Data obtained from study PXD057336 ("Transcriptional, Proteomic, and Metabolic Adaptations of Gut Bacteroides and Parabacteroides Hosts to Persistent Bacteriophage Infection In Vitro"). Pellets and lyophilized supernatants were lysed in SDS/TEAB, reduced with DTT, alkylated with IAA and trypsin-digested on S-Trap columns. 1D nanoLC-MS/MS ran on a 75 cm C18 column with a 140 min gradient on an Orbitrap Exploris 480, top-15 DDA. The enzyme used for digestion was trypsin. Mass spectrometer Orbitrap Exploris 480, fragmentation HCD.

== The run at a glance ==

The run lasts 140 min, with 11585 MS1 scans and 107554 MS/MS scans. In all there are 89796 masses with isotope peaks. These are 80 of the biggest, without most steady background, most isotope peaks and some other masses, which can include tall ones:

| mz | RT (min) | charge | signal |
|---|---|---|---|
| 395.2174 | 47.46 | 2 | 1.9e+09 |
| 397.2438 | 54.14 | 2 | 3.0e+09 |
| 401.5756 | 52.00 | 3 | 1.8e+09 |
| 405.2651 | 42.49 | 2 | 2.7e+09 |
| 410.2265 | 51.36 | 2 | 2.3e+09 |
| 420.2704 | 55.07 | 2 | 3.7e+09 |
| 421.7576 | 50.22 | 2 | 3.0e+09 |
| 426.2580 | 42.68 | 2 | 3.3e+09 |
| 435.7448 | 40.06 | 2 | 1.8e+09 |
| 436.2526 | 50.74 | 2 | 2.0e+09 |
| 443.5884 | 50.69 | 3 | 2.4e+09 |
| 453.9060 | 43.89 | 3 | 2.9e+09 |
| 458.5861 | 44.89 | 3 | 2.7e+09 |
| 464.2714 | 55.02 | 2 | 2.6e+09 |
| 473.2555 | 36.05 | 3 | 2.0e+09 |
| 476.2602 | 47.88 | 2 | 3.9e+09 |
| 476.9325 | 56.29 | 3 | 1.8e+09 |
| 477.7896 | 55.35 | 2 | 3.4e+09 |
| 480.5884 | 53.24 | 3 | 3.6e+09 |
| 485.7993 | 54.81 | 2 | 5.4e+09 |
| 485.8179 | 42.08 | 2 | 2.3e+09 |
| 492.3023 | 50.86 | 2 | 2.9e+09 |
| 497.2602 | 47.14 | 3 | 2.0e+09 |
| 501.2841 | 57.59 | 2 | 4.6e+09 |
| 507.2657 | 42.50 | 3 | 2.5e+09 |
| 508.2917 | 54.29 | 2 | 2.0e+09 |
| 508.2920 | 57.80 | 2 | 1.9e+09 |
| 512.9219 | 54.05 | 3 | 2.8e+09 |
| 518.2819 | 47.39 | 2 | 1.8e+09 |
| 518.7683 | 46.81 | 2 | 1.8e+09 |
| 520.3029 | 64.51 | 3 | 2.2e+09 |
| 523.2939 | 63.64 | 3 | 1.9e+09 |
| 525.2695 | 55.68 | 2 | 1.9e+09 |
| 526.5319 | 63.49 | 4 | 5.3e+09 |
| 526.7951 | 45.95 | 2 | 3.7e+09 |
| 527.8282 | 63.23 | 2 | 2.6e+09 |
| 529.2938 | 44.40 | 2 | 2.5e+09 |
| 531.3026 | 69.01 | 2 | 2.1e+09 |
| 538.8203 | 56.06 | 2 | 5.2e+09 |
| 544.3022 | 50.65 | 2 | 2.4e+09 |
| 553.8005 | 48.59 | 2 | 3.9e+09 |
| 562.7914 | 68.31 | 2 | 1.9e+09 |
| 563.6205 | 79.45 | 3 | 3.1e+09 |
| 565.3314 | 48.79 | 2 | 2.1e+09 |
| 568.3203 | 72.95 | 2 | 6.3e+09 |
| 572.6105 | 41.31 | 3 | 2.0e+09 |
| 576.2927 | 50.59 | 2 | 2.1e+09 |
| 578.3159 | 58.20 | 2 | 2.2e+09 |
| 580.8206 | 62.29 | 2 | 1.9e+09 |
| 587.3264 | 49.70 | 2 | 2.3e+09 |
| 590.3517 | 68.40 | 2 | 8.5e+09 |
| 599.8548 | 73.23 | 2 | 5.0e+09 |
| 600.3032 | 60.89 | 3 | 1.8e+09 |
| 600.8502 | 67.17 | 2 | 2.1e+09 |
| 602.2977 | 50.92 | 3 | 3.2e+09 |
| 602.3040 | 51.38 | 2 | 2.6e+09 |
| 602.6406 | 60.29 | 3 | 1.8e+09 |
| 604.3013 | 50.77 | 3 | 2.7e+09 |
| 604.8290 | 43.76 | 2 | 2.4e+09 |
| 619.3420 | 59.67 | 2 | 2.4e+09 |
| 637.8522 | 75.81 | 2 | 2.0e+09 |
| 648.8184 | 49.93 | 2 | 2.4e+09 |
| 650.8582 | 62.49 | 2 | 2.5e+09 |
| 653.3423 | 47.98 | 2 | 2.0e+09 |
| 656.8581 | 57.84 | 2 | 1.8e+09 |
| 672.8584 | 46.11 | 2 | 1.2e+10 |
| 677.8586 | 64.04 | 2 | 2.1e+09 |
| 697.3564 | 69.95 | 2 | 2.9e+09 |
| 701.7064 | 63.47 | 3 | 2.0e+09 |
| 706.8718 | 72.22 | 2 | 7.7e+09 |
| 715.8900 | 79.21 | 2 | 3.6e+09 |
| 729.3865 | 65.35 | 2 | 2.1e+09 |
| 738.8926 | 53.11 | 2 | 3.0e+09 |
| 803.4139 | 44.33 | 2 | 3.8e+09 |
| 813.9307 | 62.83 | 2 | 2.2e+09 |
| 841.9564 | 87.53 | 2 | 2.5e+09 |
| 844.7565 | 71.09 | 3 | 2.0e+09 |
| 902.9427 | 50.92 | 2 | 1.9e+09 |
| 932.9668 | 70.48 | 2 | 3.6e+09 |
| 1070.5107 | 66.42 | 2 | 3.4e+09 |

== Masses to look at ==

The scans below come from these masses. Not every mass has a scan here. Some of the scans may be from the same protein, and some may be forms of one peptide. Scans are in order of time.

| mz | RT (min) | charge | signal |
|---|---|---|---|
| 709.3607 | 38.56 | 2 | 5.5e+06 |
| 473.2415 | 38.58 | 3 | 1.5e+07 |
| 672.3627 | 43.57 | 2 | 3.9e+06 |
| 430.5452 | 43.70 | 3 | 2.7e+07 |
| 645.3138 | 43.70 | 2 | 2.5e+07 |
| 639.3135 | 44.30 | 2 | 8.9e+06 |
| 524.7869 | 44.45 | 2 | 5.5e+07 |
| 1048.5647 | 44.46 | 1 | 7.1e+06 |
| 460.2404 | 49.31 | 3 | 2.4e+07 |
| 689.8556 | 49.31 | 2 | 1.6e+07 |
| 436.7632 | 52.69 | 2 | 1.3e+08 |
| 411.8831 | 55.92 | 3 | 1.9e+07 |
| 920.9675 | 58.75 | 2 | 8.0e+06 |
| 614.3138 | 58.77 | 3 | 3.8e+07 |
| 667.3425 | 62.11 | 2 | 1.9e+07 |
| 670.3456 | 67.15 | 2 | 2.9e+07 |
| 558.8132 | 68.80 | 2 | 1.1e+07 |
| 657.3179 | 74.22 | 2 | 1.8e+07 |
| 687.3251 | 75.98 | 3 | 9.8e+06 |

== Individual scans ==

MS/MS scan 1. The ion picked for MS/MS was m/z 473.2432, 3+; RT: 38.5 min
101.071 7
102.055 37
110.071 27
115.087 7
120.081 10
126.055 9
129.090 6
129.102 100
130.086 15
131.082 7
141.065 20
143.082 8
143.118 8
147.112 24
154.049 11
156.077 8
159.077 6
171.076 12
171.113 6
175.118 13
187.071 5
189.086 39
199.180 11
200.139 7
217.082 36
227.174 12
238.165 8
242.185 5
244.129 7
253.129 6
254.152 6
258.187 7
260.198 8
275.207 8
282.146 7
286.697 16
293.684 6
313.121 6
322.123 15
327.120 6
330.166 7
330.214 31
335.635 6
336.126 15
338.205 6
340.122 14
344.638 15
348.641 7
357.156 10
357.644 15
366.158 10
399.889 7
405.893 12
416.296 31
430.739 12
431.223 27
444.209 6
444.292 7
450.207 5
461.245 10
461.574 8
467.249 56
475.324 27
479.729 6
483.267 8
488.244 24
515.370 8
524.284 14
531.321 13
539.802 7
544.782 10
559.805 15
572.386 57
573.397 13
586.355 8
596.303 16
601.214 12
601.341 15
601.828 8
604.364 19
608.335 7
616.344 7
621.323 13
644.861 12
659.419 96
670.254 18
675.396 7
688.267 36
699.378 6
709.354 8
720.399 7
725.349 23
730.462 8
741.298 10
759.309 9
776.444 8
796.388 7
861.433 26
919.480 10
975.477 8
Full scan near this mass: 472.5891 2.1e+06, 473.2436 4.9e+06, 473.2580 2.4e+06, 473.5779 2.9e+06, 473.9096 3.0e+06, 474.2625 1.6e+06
Peptide matches: {"SDHFNSASGVLRK": "confident"}
Peak annotations: y1 147.112; y3 416.296; y4 515.370; y4^2 258.187; y5 572.386; y5^2 286.697; y6 659.419; y6^2 330.214; y7 730.462; y10^2 539.802; y11^2 608.335; y11^3 405.893; b3 340.122; b6 688.267; b6^2 344.638; b7 759.309; y1-18 129.102; y1-17 130.086; y3-17^2 200.139; b6-18 670.254; b6-18^2 335.635; b6-17^2 336.126; b7-18 741.298; int SGV 244.129; immonium H 110.071; immonium F 120.081

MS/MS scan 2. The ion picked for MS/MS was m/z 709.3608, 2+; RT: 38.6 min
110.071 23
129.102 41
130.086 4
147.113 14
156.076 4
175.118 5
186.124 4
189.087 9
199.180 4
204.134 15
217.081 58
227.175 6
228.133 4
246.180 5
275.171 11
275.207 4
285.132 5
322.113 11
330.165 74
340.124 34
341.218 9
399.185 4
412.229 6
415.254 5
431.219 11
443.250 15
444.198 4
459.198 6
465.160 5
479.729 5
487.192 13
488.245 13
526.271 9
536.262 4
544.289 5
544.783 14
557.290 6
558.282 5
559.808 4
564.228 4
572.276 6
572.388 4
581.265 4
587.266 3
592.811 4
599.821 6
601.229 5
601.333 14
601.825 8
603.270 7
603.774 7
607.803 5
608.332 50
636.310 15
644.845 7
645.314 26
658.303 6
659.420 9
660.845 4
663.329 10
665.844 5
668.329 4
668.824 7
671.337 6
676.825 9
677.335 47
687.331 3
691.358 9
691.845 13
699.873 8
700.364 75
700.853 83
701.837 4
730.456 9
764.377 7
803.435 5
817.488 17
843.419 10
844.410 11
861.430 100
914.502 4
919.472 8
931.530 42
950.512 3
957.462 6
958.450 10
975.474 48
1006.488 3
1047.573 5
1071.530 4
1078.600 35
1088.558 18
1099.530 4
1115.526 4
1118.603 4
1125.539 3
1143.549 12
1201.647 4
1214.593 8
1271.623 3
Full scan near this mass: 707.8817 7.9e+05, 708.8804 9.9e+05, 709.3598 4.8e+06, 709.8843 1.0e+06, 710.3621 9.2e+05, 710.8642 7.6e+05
Same neutral mass as scan 1, in a different charge state and at about the same time. Recurring here: that scan's b3, y1, y5, y6, y7 and y11^2.
Peptide matches: {"SDHFNSASGVLRK": "confident"}
Peak annotations: y1 147.113; y5 572.388; y6 659.420; y7 730.456; y8 817.488; y9 931.530; y10 1078.600; y11^2 608.332; y12^2 665.844; b3 340.124; b4 487.192; b12^2 636.310; y1-18 129.102; y1-17 130.086; y9-17 914.502; y11-17^2 599.821; b3-18 322.113; a4 459.198; precursor-18^2 700.364; precursor-17^2 700.853; immonium H 110.071
Probable second peptide in the scan: EGLAKDEAESLKK, 2+, precursor 709.38. Ions: y2 275.207; y8 919.472; y9 1047.573; y10 1118.603; b11 1143.549

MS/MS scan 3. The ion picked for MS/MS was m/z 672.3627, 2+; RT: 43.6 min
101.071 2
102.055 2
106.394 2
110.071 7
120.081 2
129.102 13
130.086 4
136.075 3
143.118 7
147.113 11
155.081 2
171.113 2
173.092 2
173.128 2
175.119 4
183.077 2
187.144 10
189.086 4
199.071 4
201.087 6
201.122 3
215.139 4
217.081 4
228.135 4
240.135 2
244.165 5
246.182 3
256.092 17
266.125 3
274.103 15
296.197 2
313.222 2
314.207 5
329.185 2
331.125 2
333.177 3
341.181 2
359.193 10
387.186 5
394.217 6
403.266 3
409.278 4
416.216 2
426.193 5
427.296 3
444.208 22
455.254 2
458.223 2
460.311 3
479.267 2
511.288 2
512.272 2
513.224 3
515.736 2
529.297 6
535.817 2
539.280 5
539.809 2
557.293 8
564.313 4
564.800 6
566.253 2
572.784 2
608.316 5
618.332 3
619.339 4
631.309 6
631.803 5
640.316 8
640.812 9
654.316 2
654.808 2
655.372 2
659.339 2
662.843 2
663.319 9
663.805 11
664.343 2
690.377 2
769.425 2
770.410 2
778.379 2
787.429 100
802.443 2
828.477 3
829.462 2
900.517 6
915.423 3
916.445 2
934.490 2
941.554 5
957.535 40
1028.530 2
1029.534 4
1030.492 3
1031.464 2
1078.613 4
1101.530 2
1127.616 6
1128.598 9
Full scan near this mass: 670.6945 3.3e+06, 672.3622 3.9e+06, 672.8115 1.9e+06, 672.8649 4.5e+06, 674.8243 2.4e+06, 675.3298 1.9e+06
Peptide matches: {"DTGIGIPASEQKK": "confident"}
Peak annotations: y1 147.113; y3 403.266; y5 619.339; y6 690.377; y7 787.429; y7^2 394.217; y8 900.517; y9 957.535; y9^2 479.267; y10^2 535.817; b2 217.081; b3 274.103; b4 387.186; b5 444.208; b6 557.293; y1-18 129.102; y1-17 130.086; y7-18 769.425; y7-17 770.410; b2-18 199.071; b3-18 256.092; b5-18 426.193; b6-18 539.280; a2 189.086; a4 359.193; a5 416.216; a6 529.297; int GI-28 143.118; int GI 171.113; int GIG 228.135; immonium Q 101.071; immonium E 102.055

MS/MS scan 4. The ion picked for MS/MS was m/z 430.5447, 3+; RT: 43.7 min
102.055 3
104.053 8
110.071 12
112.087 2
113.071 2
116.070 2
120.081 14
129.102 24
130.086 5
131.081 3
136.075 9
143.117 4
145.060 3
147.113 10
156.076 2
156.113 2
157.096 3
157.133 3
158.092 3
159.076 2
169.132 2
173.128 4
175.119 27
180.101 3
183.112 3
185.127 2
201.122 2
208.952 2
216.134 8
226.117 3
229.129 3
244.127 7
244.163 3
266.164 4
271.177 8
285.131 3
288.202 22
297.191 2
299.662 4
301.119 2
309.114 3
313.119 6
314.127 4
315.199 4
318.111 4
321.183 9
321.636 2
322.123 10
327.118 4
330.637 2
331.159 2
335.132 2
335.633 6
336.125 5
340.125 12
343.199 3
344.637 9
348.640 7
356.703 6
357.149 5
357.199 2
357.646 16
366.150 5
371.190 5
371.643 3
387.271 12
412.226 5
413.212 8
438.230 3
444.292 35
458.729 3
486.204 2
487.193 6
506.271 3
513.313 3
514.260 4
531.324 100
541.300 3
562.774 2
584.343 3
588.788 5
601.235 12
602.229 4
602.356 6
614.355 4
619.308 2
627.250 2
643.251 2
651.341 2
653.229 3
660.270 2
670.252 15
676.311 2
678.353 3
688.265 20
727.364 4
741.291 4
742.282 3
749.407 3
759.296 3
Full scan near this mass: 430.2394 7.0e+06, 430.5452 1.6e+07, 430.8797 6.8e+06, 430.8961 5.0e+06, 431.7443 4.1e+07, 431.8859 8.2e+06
Against scan 2, the neutral mass is about 128.09 Da lighter. The peaks in common include scan 2's b3 and b4. Shifted by that mass: scan 2's y5 to 444.292 (y4 here), y6 to 531.324 (y5 here), y7 to 602.356 (y6 here).
Peptide matches: {"SDHFNSASGVLR": "confident"}
Peak annotations: y1 175.119; y2 288.202; y3 387.271; y4 444.292; y5 531.324; y5^2 266.164; y6 602.356; b3 340.125; b4 487.193; b5 601.235; b5^2 301.119; b6 688.265; b6^2 344.637; b7 759.296; y1-17 158.092; y2-17 271.177; y5-18 513.313; y6-18 584.343; b6-18 670.252; b6-18^2 335.633; b6-17^2 336.125; b7-18 741.291; b7-17 742.282; b7-17^2 371.643; a6 660.270; int GV-28 129.102; int SA-28 131.081; int SG 145.060; int GV 157.096; int SA 159.076; int SGV-18 226.117; int SGV 244.127; int HF 285.131; immonium H 110.071; immonium R-17 112.087; immonium F 120.081

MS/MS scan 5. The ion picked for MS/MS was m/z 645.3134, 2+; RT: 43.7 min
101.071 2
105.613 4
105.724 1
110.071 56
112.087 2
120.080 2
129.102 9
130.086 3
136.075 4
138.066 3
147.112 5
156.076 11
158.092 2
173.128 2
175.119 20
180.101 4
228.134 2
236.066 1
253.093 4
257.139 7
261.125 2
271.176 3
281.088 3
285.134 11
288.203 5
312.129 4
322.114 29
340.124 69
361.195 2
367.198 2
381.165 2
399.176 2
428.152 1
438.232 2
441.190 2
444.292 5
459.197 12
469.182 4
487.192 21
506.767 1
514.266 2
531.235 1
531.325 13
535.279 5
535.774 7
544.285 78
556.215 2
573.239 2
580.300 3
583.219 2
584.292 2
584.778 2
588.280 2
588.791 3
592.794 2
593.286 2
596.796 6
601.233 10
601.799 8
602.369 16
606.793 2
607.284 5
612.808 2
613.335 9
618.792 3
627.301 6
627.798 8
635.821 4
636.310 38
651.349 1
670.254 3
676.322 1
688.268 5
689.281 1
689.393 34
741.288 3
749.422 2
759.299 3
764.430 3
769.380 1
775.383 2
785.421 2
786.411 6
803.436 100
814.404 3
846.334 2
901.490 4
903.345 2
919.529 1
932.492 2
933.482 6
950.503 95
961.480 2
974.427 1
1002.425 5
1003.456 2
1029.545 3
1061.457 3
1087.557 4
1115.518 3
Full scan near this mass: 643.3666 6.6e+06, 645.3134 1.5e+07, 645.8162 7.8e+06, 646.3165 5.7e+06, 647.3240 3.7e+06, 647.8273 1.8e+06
The same neutral mass as scan 4, in a different charge state and at about the same time. Shared peaks include that scan's b4, b5, b6, b7, y1, y2, y4 and y5.
Peptide matches: {"SDHFNSASGVLR": "confident"}
Peak annotations: y1 175.119; y2 288.203; y4 444.292; y5 531.325; y7 689.393; y8 803.436; y9 950.503; y10 1087.557; y10^2 544.285; y11^2 601.799; b3 340.124; b4 487.192; b5 601.233; b6 688.268; b7 759.299; b8 846.334; b10 1002.425; b11 1115.518; y1-17 158.092; y2-17 271.176; y8-18 785.421; y8-17 786.411; y9-18 932.492; y9-17 933.482; y10-18^2 535.279; y10-17^2 535.774; y11-18^2 592.794; y11-17^2 593.286; b3-18 322.114; b4-18 469.182; b5-18 583.219; b6-18 670.254; b7-18 741.288; a3 312.129; a4 459.197; a5 573.239; a10 974.427; precursor-18^2 636.310; int DH 253.093; int HF-28 257.139; int HF 285.134; int HFN 399.176; immonium H 110.071; immonium R-17 112.087; immonium F 120.080

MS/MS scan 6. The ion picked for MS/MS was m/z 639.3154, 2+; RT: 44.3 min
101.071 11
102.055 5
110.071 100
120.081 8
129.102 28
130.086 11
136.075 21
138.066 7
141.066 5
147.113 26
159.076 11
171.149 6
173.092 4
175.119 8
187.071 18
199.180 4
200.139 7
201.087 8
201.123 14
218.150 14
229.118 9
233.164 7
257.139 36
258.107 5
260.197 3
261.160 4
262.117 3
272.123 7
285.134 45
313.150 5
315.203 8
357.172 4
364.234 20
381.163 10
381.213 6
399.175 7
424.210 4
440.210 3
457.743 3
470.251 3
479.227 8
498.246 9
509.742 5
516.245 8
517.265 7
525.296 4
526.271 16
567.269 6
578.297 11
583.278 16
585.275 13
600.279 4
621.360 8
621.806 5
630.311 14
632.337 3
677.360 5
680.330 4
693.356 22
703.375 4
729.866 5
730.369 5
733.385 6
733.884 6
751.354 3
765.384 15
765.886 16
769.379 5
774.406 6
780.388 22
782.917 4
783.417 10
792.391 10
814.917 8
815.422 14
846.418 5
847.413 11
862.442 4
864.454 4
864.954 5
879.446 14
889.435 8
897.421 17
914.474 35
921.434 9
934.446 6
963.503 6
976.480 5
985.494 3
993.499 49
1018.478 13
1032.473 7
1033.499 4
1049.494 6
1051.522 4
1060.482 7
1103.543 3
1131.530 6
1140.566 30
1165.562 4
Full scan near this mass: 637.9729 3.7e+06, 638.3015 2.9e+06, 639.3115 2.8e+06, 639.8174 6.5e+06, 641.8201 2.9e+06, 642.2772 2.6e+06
Peptide matches: {"HFNVSPSQYAK": "confident"}
Peak annotations: y1 147.113; y2 218.150; y3 381.213; y6 693.356; y7 780.388; y9 993.499; y10 1140.566; b2 285.134; b3 399.175; b4 498.246; b5 585.275; b8 897.421; b9 1060.482; b10 1131.530; y1-18 129.102; y1-17 130.086; y2-18 200.139; y2-17 201.123; y5-18 578.297; y9-17 976.480; b3-18 381.163; b5-18 567.269; b7-18 751.354; b8-18^2 440.210; a2 257.139; a4 470.251; precursor-18^2 630.311; int FN 262.117; int SPS 272.123; int PSQ 313.150; immonium Q 101.071; immonium H 110.071; immonium F 120.081; immonium Y 136.075
Probable second peptide in the scan: IFEDAAKAEER, 2+, precursor 639.82. Ions: y1 175.119; b2 261.160; y5 632.337; y6 703.375; y7 774.406; y8 889.435; y9 1018.478

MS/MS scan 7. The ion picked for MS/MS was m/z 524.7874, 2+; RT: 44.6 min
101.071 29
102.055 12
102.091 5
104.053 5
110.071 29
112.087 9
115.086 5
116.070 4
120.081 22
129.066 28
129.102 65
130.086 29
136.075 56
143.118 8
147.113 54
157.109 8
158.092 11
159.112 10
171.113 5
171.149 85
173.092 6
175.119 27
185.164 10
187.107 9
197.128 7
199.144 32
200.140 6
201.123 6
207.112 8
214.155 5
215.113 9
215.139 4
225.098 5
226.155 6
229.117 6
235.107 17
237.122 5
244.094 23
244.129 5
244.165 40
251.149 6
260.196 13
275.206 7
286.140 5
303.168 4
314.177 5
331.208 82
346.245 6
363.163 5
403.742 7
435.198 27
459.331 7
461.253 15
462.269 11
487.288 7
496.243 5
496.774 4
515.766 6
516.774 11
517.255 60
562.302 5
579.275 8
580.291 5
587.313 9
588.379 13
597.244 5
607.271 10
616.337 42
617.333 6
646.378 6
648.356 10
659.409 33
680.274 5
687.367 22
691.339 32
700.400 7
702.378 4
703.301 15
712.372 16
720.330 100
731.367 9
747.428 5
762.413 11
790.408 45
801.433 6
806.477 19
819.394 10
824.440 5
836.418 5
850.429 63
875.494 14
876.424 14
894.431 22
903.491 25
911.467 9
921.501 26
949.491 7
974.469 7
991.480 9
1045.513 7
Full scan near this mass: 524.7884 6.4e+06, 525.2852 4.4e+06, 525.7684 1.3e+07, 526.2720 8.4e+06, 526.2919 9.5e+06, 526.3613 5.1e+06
Peptide matches: {"VVYAESGVPK": "confident"}
Peak annotations: y1 147.113; y2 244.165; y5 487.288; y7 687.367; y8 850.429; y9 949.491; b2 199.144; y1-18 129.102; y1-17 130.086; y2-18 226.155; a2 171.149; int SGV 244.129; immonium E 102.055; immonium Y 136.075
Probable second peptide in the scan: RYDLGDVGR, 2+, precursor 525.77. Ions: y1 175.119; y3 331.208; b3 435.198; y6 616.337; b6 720.330; y7 731.367; b7 819.394; b8 876.424; y8 894.431

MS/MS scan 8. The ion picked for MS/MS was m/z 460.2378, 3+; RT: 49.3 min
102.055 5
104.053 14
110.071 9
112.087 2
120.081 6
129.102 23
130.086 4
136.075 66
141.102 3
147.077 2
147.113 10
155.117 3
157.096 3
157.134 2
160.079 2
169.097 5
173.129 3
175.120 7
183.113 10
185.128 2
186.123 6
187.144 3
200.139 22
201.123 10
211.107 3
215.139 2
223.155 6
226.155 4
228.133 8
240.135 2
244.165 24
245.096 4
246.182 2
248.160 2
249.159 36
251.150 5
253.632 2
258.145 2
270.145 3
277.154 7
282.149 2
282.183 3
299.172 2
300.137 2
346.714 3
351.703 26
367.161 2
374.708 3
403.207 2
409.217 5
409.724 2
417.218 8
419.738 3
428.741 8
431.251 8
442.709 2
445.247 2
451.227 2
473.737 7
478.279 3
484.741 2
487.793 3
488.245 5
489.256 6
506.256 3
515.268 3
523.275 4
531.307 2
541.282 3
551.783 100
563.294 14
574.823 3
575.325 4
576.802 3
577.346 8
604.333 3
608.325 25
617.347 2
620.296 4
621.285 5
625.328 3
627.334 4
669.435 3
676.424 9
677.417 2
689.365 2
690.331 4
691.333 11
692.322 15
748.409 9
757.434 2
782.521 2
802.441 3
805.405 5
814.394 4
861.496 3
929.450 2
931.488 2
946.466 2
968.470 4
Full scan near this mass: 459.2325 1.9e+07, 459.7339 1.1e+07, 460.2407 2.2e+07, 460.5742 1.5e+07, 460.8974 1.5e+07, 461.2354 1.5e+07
Peptide matches: {"YLGVEDGLSNRR": "probable", "YIGVEDGLSNRR": "unlikely"}
Leucine and isoleucine cannot be told apart here.
Peak annotations (top candidate): y1 175.120; y6^2 351.703; y7^2 409.217; y8 946.466; y8^2 473.737; y9^2 523.275; y10^2 551.783; y11^2 608.325; b2 277.154; y4-17 515.268; y8-17 929.450; a2 249.159; int GV-28 129.102; int GV 157.096; int LS-28 173.129; int LS-18 183.113; int LS 201.123; int GLS-18 240.135; int GLS 258.145; immonium E 102.055; immonium R-17 112.087; immonium Y 136.075
Probable second peptide in the scan: MPALYIADGHHR, 3+, precursor 460.90. Ions: b3 300.137; y4 506.256; y5 621.285; b6 689.365; y6 692.322; y7 805.405; y8 968.470

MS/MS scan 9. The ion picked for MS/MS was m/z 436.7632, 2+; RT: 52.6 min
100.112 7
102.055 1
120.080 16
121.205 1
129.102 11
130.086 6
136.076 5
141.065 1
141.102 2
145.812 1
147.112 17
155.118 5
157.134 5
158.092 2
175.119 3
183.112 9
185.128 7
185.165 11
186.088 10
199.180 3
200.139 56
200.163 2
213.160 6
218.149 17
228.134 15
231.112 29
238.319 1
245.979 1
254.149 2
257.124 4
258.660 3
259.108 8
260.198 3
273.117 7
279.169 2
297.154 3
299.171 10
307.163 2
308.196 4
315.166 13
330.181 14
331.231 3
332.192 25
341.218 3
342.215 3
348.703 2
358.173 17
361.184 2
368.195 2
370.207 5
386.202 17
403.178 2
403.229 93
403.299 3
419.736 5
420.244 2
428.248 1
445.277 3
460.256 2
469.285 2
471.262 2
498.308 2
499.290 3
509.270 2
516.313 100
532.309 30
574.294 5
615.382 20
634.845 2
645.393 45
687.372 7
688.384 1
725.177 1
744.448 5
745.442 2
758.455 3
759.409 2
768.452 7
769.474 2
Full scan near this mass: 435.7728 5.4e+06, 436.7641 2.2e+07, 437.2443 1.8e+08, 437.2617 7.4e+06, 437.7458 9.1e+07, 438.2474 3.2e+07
Peptide matches: {"NLLSNAIK": "unlikely", "NLISNAIK": "unlikely", "NLISNALK": "unlikely"}
Leucine and isoleucine cannot be told apart here.
Peak annotations (top candidate): y1 147.112; y2 260.198; y3 331.231; y4 445.277; y5 532.309; y6 645.393; b2 228.134; b3 341.218; b4 428.248; y1-18 129.102; y1-17 130.086; a2 200.139; int SNA 273.117; int LSN-18 297.154; int NAI 299.171; int LSN 315.166; int LSNA 386.202

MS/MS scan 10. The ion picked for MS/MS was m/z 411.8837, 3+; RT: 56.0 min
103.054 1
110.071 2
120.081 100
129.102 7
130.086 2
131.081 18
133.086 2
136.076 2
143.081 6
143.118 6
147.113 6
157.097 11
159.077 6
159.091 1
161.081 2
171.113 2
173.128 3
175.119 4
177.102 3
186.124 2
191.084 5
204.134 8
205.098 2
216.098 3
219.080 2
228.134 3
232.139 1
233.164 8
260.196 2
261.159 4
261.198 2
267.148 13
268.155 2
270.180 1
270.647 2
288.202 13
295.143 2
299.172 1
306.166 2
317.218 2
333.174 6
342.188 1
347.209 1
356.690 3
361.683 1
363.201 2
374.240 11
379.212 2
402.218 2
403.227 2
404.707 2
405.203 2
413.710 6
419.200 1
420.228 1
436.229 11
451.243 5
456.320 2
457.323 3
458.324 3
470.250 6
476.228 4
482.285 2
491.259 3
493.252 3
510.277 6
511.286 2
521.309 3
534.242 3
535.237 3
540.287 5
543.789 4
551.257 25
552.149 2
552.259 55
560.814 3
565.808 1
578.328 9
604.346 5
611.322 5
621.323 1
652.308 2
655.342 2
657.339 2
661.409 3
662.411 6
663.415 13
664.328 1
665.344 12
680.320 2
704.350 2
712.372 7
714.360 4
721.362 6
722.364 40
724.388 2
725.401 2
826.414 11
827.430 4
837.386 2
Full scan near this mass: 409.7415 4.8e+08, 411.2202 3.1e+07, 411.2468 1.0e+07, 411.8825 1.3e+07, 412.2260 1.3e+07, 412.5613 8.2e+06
Peptide matches: {"FFINTAHDIR": "confident"}
Peak annotations: y1 175.119; y2 288.202; y3 403.227; y4 540.287; y4^2 270.647; y5 611.322; y5^2 306.166; y6 712.372; y6^2 356.690; y7 826.414; y7^2 413.710; y8^2 470.250; y9^2 543.789; b2 295.143; y7-18^2 404.707; a2 267.148; immonium H 110.071; immonium F 120.081
Probable second peptide in the scan: NARPAFGFGIGK, 3+, precursor 412.23. Ions: y1 147.113; y2 204.134; y3 317.218; b3 342.188; y4 374.240; b5 510.277; y5 521.309; y6 578.328; y7 725.401

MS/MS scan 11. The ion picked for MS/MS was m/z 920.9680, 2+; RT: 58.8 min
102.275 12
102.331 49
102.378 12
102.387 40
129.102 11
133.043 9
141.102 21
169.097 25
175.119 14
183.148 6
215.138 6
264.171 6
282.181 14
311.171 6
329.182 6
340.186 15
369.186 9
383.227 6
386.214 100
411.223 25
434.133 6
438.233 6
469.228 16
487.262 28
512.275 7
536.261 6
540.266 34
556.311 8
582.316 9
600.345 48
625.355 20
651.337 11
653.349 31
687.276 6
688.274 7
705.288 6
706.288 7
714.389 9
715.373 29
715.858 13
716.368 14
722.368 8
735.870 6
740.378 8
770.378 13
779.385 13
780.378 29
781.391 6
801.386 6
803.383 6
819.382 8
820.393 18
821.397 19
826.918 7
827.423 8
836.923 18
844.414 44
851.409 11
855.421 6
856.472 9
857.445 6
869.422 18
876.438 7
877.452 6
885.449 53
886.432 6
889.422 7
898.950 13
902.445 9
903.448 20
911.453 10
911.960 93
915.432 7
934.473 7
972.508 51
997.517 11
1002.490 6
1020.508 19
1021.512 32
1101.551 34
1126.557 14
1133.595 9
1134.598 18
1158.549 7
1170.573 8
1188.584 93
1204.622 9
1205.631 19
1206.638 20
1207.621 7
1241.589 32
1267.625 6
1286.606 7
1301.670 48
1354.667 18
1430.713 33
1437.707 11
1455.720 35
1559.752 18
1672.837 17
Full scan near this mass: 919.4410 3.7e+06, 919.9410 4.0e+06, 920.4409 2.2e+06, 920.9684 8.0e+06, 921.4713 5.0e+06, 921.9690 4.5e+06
Peptide matches: {"APLEELSEKEDLTPGGR": "confident"}
Peak annotations: y1 175.119; y4 386.214; y5 487.262; y6 600.345; y7 715.373; y8 844.414; y9 972.508; y10 1101.551; y11 1188.584; y12 1301.670; y12^2 651.337; y13 1430.713; y13^2 715.858; y14 1559.752; y14^2 780.378; y15 1672.837; y15^2 836.923; y16^2 885.449; b2 169.097; b3 282.181; b4 411.223; b5 540.266; b6 653.349; b7 740.378; b8 869.422; b9 997.517; b10 1126.557; b11 1241.589; b12 1354.667; b13 1455.720; y4-17 369.186; y11-18 1170.573; y16-18^2 876.438; b3-18 264.171; b7-18 722.368; b8-18 851.409; b13-18 1437.707; a2 141.102; a4 383.227; a6 625.355; precursor-18^2 911.960; int LT 215.138; int PLE 340.186; int PLEE 469.228; int PLEEL 582.316
Probable second peptide in the scan: TGC(cam)DSLAISIGTSHGAYK, 2+, precursor 919.44. Ions: b4 434.133; y4 438.233; b7 705.288; y8 820.393; y10 1020.508; y11 1133.595; y12 1204.622

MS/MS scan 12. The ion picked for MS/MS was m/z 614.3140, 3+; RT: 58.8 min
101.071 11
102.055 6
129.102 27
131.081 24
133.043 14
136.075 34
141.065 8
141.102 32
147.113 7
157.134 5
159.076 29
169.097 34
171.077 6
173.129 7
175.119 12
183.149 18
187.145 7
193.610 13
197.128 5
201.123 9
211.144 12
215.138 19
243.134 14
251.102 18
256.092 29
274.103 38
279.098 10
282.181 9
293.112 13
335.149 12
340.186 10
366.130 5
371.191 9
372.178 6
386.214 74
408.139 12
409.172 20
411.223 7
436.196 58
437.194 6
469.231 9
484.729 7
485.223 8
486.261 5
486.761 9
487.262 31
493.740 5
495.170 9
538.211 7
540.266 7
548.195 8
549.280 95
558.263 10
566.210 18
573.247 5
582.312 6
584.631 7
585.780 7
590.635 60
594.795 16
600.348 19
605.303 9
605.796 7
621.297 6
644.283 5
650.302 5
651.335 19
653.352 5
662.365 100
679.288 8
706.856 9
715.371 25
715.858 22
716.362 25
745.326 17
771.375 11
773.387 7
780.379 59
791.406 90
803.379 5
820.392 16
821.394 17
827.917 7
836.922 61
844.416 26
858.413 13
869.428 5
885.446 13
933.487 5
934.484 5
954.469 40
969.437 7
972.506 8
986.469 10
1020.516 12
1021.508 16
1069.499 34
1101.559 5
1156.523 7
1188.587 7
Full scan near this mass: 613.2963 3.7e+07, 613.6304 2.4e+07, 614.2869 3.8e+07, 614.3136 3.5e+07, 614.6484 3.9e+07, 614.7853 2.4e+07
The same neutral mass as scan 11, at another charge and at about the same time. Recurring here: that scan's y9, y10, y11, y12^2, y13^2, y14^2, y15^2 and y16^2.
Peptide matches: {"APLEELSEKEDLTPGGR": "confident"}
Peak annotations: y1 175.119; y4 386.214; y4^2 193.610; y5 487.262; y6 600.348; y7 715.371; y8 844.416; y9 972.506; y9^2 486.761; y10 1101.559; y11 1188.587; y11^2 594.795; y12^2 651.335; y13^2 715.858; y14^2 780.379; y15^2 836.922; y16^2 885.446; y16^3 590.635; b2 169.097; b3 282.181; b4 411.223; b5 540.266; b6 653.352; b8 869.428; b11^2 621.297; y13-18^2 706.856; y14-18^2 771.375; y15-18^2 827.917; a2 141.102; int PLE 340.186; int LEE 372.178; int PLEE 469.231; int PLEEL 582.312; immonium E 102.055; y13^2+i 716.362
Probable second peptide in the scan: ASDYEILTC(cam)R, 2+, precursor 614.28. Ions: b2 159.076; b3 274.103; y2 335.149; y3 436.196; y4 549.280; b5 566.210; y5 662.365; b6 679.288; y6 791.406; y7 954.469; y8 1069.499; y9 1156.523

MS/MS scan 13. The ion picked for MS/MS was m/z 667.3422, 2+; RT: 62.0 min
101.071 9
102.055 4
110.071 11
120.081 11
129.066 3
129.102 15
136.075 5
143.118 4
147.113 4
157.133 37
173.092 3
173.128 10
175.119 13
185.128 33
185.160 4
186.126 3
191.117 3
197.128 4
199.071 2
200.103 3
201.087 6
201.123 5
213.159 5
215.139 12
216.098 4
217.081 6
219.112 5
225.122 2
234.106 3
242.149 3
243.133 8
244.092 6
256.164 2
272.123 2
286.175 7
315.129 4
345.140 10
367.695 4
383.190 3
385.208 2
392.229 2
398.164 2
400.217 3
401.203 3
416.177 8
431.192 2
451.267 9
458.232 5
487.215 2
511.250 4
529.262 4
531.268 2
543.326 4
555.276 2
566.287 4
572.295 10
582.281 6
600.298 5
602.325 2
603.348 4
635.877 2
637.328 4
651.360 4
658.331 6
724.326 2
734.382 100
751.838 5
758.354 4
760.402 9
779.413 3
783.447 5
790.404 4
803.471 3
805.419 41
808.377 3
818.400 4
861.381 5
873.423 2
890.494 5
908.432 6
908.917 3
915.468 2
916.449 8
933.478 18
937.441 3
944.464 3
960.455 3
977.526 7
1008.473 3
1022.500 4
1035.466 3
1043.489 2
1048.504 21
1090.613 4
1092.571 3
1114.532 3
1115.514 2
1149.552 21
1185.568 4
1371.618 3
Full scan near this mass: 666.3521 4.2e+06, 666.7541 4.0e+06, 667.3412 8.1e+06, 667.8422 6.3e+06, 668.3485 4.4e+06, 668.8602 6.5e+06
Peptide matches: {"ALTDQAPADYIR": "confident"}
Peak annotations: y1 175.119; y3 451.267; y4 566.287; y5 637.328; y6 734.382; y6^2 367.695; y7 805.419; y8 933.478; y9 1048.504; y10 1149.552; b2 185.128; b3 286.175; b4 401.203; b5 529.262; b6 600.298; y8-18 915.468; y8-17 916.449; y8-18^2 458.232; b4-18 383.190; b5-18 511.250; a2 157.133; precursor-18^2 658.331; int LT-18 197.128; int TD-18 199.071; int QA 200.103; int LT 215.139; int DQ-28 216.098; int TD 217.081; int DQ 244.092; int DQA 315.129; int TDQ 345.140; int TDQA 416.177; immonium Q 101.071; immonium Y 136.075
Probable second peptide in the scan: LAAEIMDAYNEQGGAYKR, 3+, precursor 667.32. Ions: b3 256.164; b4 385.208; y6 651.360; y7 779.413; y9 1022.500; y10 1185.568; y12 1371.618

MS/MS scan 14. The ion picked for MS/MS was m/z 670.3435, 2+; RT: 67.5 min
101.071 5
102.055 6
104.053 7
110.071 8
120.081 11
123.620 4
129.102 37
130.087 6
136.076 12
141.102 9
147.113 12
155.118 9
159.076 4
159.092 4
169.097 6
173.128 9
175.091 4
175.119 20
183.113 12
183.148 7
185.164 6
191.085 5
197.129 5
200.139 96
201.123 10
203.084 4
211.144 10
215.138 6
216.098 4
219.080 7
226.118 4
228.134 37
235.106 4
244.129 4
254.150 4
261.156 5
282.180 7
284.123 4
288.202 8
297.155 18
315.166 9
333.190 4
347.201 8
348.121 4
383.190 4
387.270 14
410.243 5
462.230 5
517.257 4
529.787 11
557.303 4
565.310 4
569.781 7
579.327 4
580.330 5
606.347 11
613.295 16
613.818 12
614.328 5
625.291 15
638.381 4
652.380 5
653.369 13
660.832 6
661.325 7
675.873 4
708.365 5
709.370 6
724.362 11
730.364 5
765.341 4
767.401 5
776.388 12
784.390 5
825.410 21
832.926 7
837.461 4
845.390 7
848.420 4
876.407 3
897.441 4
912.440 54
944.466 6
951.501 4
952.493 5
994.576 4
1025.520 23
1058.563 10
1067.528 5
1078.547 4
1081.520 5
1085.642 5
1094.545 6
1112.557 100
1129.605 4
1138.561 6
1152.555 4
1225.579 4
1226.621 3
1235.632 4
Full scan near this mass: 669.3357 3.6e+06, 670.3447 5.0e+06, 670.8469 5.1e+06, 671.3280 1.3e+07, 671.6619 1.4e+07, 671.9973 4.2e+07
Peptide matches: {"NISLSTVYDTAR": "confident"}
Peak annotations: y1 175.119; y3 347.201; y4 462.230; y5 625.291; y6 724.362; y7 825.410; y8 912.440; y9 1025.520; y10 1112.557; b2 228.134; b3 315.166; b10 1094.545; b3-18 297.155; b4-18 410.243; a2 200.139; int IS-28 173.128; int IS-18 183.113; int IS 201.123; immonium Y 136.076
Probable second peptide in the scan: M(ox)AELGTQLAHVDGGVPNMR, 3+, precursor 671.32. Ions: b2 219.080; b3 348.121; y4 517.257; y7 730.364; y8 845.390; y9 944.466; y10 1081.520; y11 1152.555

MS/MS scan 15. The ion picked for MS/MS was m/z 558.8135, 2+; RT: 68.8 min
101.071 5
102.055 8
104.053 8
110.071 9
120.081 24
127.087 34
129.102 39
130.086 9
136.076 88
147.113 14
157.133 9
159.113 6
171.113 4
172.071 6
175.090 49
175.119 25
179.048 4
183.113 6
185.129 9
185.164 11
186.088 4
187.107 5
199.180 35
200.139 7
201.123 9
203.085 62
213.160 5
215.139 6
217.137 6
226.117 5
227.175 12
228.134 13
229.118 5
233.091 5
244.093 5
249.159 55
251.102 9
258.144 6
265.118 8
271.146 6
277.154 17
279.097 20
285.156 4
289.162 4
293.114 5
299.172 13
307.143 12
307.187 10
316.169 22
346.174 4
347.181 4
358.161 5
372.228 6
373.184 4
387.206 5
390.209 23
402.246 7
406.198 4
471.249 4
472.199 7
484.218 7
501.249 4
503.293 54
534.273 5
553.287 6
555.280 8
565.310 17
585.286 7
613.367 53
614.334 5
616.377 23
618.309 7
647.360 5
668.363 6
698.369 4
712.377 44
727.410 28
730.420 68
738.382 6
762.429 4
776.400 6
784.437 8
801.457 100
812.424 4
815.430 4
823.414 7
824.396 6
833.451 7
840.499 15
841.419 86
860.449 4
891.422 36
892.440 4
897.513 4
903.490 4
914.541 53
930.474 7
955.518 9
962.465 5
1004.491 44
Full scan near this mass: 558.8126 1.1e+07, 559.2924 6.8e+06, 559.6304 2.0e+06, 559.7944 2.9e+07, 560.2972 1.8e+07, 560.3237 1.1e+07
Peptide matches: {"AMIANILTNR": "confident"}
Peak annotations: y1 175.119; y2 289.162; y3 390.209; y4 503.293; y5 616.377; y6 730.420; y7 801.457; y8 914.541; b2 203.085; b3 316.169; b4 387.206; b5 501.249; b6 614.334; b7 727.410; y3-17 373.184; y7-17 784.437; y8-17 897.513; b5-17 484.218; a2 175.090; int IAN 299.172; immonium M 104.053

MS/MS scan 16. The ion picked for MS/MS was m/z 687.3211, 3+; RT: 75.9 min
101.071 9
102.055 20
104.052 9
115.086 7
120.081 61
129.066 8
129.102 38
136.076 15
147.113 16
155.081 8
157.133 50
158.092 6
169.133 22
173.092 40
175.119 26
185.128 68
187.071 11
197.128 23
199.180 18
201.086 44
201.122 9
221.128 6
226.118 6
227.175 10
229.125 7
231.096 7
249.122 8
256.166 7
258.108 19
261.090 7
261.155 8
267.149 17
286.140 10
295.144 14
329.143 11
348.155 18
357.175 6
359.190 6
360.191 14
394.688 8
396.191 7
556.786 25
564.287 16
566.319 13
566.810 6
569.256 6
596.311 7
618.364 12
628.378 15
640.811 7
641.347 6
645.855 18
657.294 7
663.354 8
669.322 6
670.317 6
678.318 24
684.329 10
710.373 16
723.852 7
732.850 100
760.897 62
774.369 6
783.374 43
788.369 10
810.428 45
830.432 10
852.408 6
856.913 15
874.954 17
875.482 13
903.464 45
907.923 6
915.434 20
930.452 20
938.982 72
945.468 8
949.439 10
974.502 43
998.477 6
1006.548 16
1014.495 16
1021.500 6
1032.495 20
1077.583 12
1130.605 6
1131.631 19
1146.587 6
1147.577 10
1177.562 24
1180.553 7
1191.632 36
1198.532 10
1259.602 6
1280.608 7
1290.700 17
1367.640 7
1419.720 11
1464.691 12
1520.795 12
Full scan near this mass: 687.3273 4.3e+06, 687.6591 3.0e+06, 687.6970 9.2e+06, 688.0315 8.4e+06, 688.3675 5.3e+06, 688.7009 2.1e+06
Peptide matches: {"AEFFTPSTFSDSDIRPDK": "confident"}
Peak annotations: y1 147.113; y3 359.190; y5 628.378; y7 830.432; y8 945.468; y9 1032.495; y11 1280.608; y11^2 640.811; y12 1367.640; y12^2 684.329; y13 1464.691; y13^2 732.850; y14^2 783.374; y15^2 856.913; y16^2 930.452; b2 201.086; b3 348.155; y1-18 129.102; y9-18 1014.495; y13-18^2 723.852; y14-18^2 774.369; a2 173.092; int TPS 286.140; int FFT 396.191; immonium E 102.055; immonium F 120.081
Probable second peptide in the scan: IAAGEVTEVNAMTRPFLNK, 3+, precursor 687.70. Ions: b2 185.128; b3 256.166; y2 261.155; y5 618.364; y8 1006.548; y9 1077.583; y10 1191.632; y11 1290.700; y13 1520.795

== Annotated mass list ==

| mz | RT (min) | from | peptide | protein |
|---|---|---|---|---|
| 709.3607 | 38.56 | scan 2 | SDHFNSASGVLRK | histidine kinase (A0AAQ0RS48) |
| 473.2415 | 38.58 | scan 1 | SDHFNSASGVLRK | histidine kinase (A0AAQ0RS48) |
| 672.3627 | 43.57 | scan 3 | DTGIGIPASEQKK | histidine kinase (A0AAQ0RS48) |
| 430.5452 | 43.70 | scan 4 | SDHFNSASGVLR | histidine kinase (A0AAQ0RS48) |
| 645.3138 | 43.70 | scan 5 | SDHFNSASGVLR | histidine kinase (A0AAQ0RS48) |
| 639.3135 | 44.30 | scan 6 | HFNVSPSQYAK | histidine kinase (A0AAQ0RS48) |
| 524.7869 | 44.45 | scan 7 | VVYAESGVPK | histidine kinase (A0AAQ0RS48) |
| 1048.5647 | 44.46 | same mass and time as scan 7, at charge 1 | VVYAESGVPK | histidine kinase (A0AAQ0RS48) |
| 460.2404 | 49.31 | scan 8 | YLGVEDGLSNRR | histidine kinase (A0AAQ0RS48) |
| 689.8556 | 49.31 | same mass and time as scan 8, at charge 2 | YLGVEDGLSNRR | histidine kinase (A0AAQ0RS48) |
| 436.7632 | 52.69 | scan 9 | NLLSNAIK (I or L uncertain) | histidine kinase (A0AAQ0RS48) |
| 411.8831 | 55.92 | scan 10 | FFINTAHDIR | histidine kinase (A0AAQ0RS48) |
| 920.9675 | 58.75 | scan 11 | APLEELSEKEDLTPGGR | histidine kinase (A0AAQ0RS48) |
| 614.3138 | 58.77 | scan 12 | APLEELSEKEDLTPGGR | histidine kinase (A0AAQ0RS48) |
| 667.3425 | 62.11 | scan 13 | ALTDQAPADYIR | histidine kinase (A0AAQ0RS48) |
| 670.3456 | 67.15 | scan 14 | NISLSTVYDTAR | histidine kinase (A0AAQ0RS48) |
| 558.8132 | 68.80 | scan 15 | AMIANILTNR | histidine kinase (A0AAQ0RS48) |
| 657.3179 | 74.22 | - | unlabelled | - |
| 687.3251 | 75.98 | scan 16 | AEFFTPSTFSDSDIRPDK | histidine kinase (A0AAQ0RS48) |

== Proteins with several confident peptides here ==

- Scans 1, 2, 3, 4, 5, 6, 7, 8, 9, 10, 11, 12, 13, 14, 15 and 16: 13 peptides of histidine kinase (DWX27_14020, A0AAQ0RS48, Bacteroides intestinalis). These scans cover residues 24-35, 429-446, 612-624, 809-818, 826-842, 928-935, 960-972, 1046-1067, 1187-1196, 1267-1278 and 1318-1328 of its 1339 residues.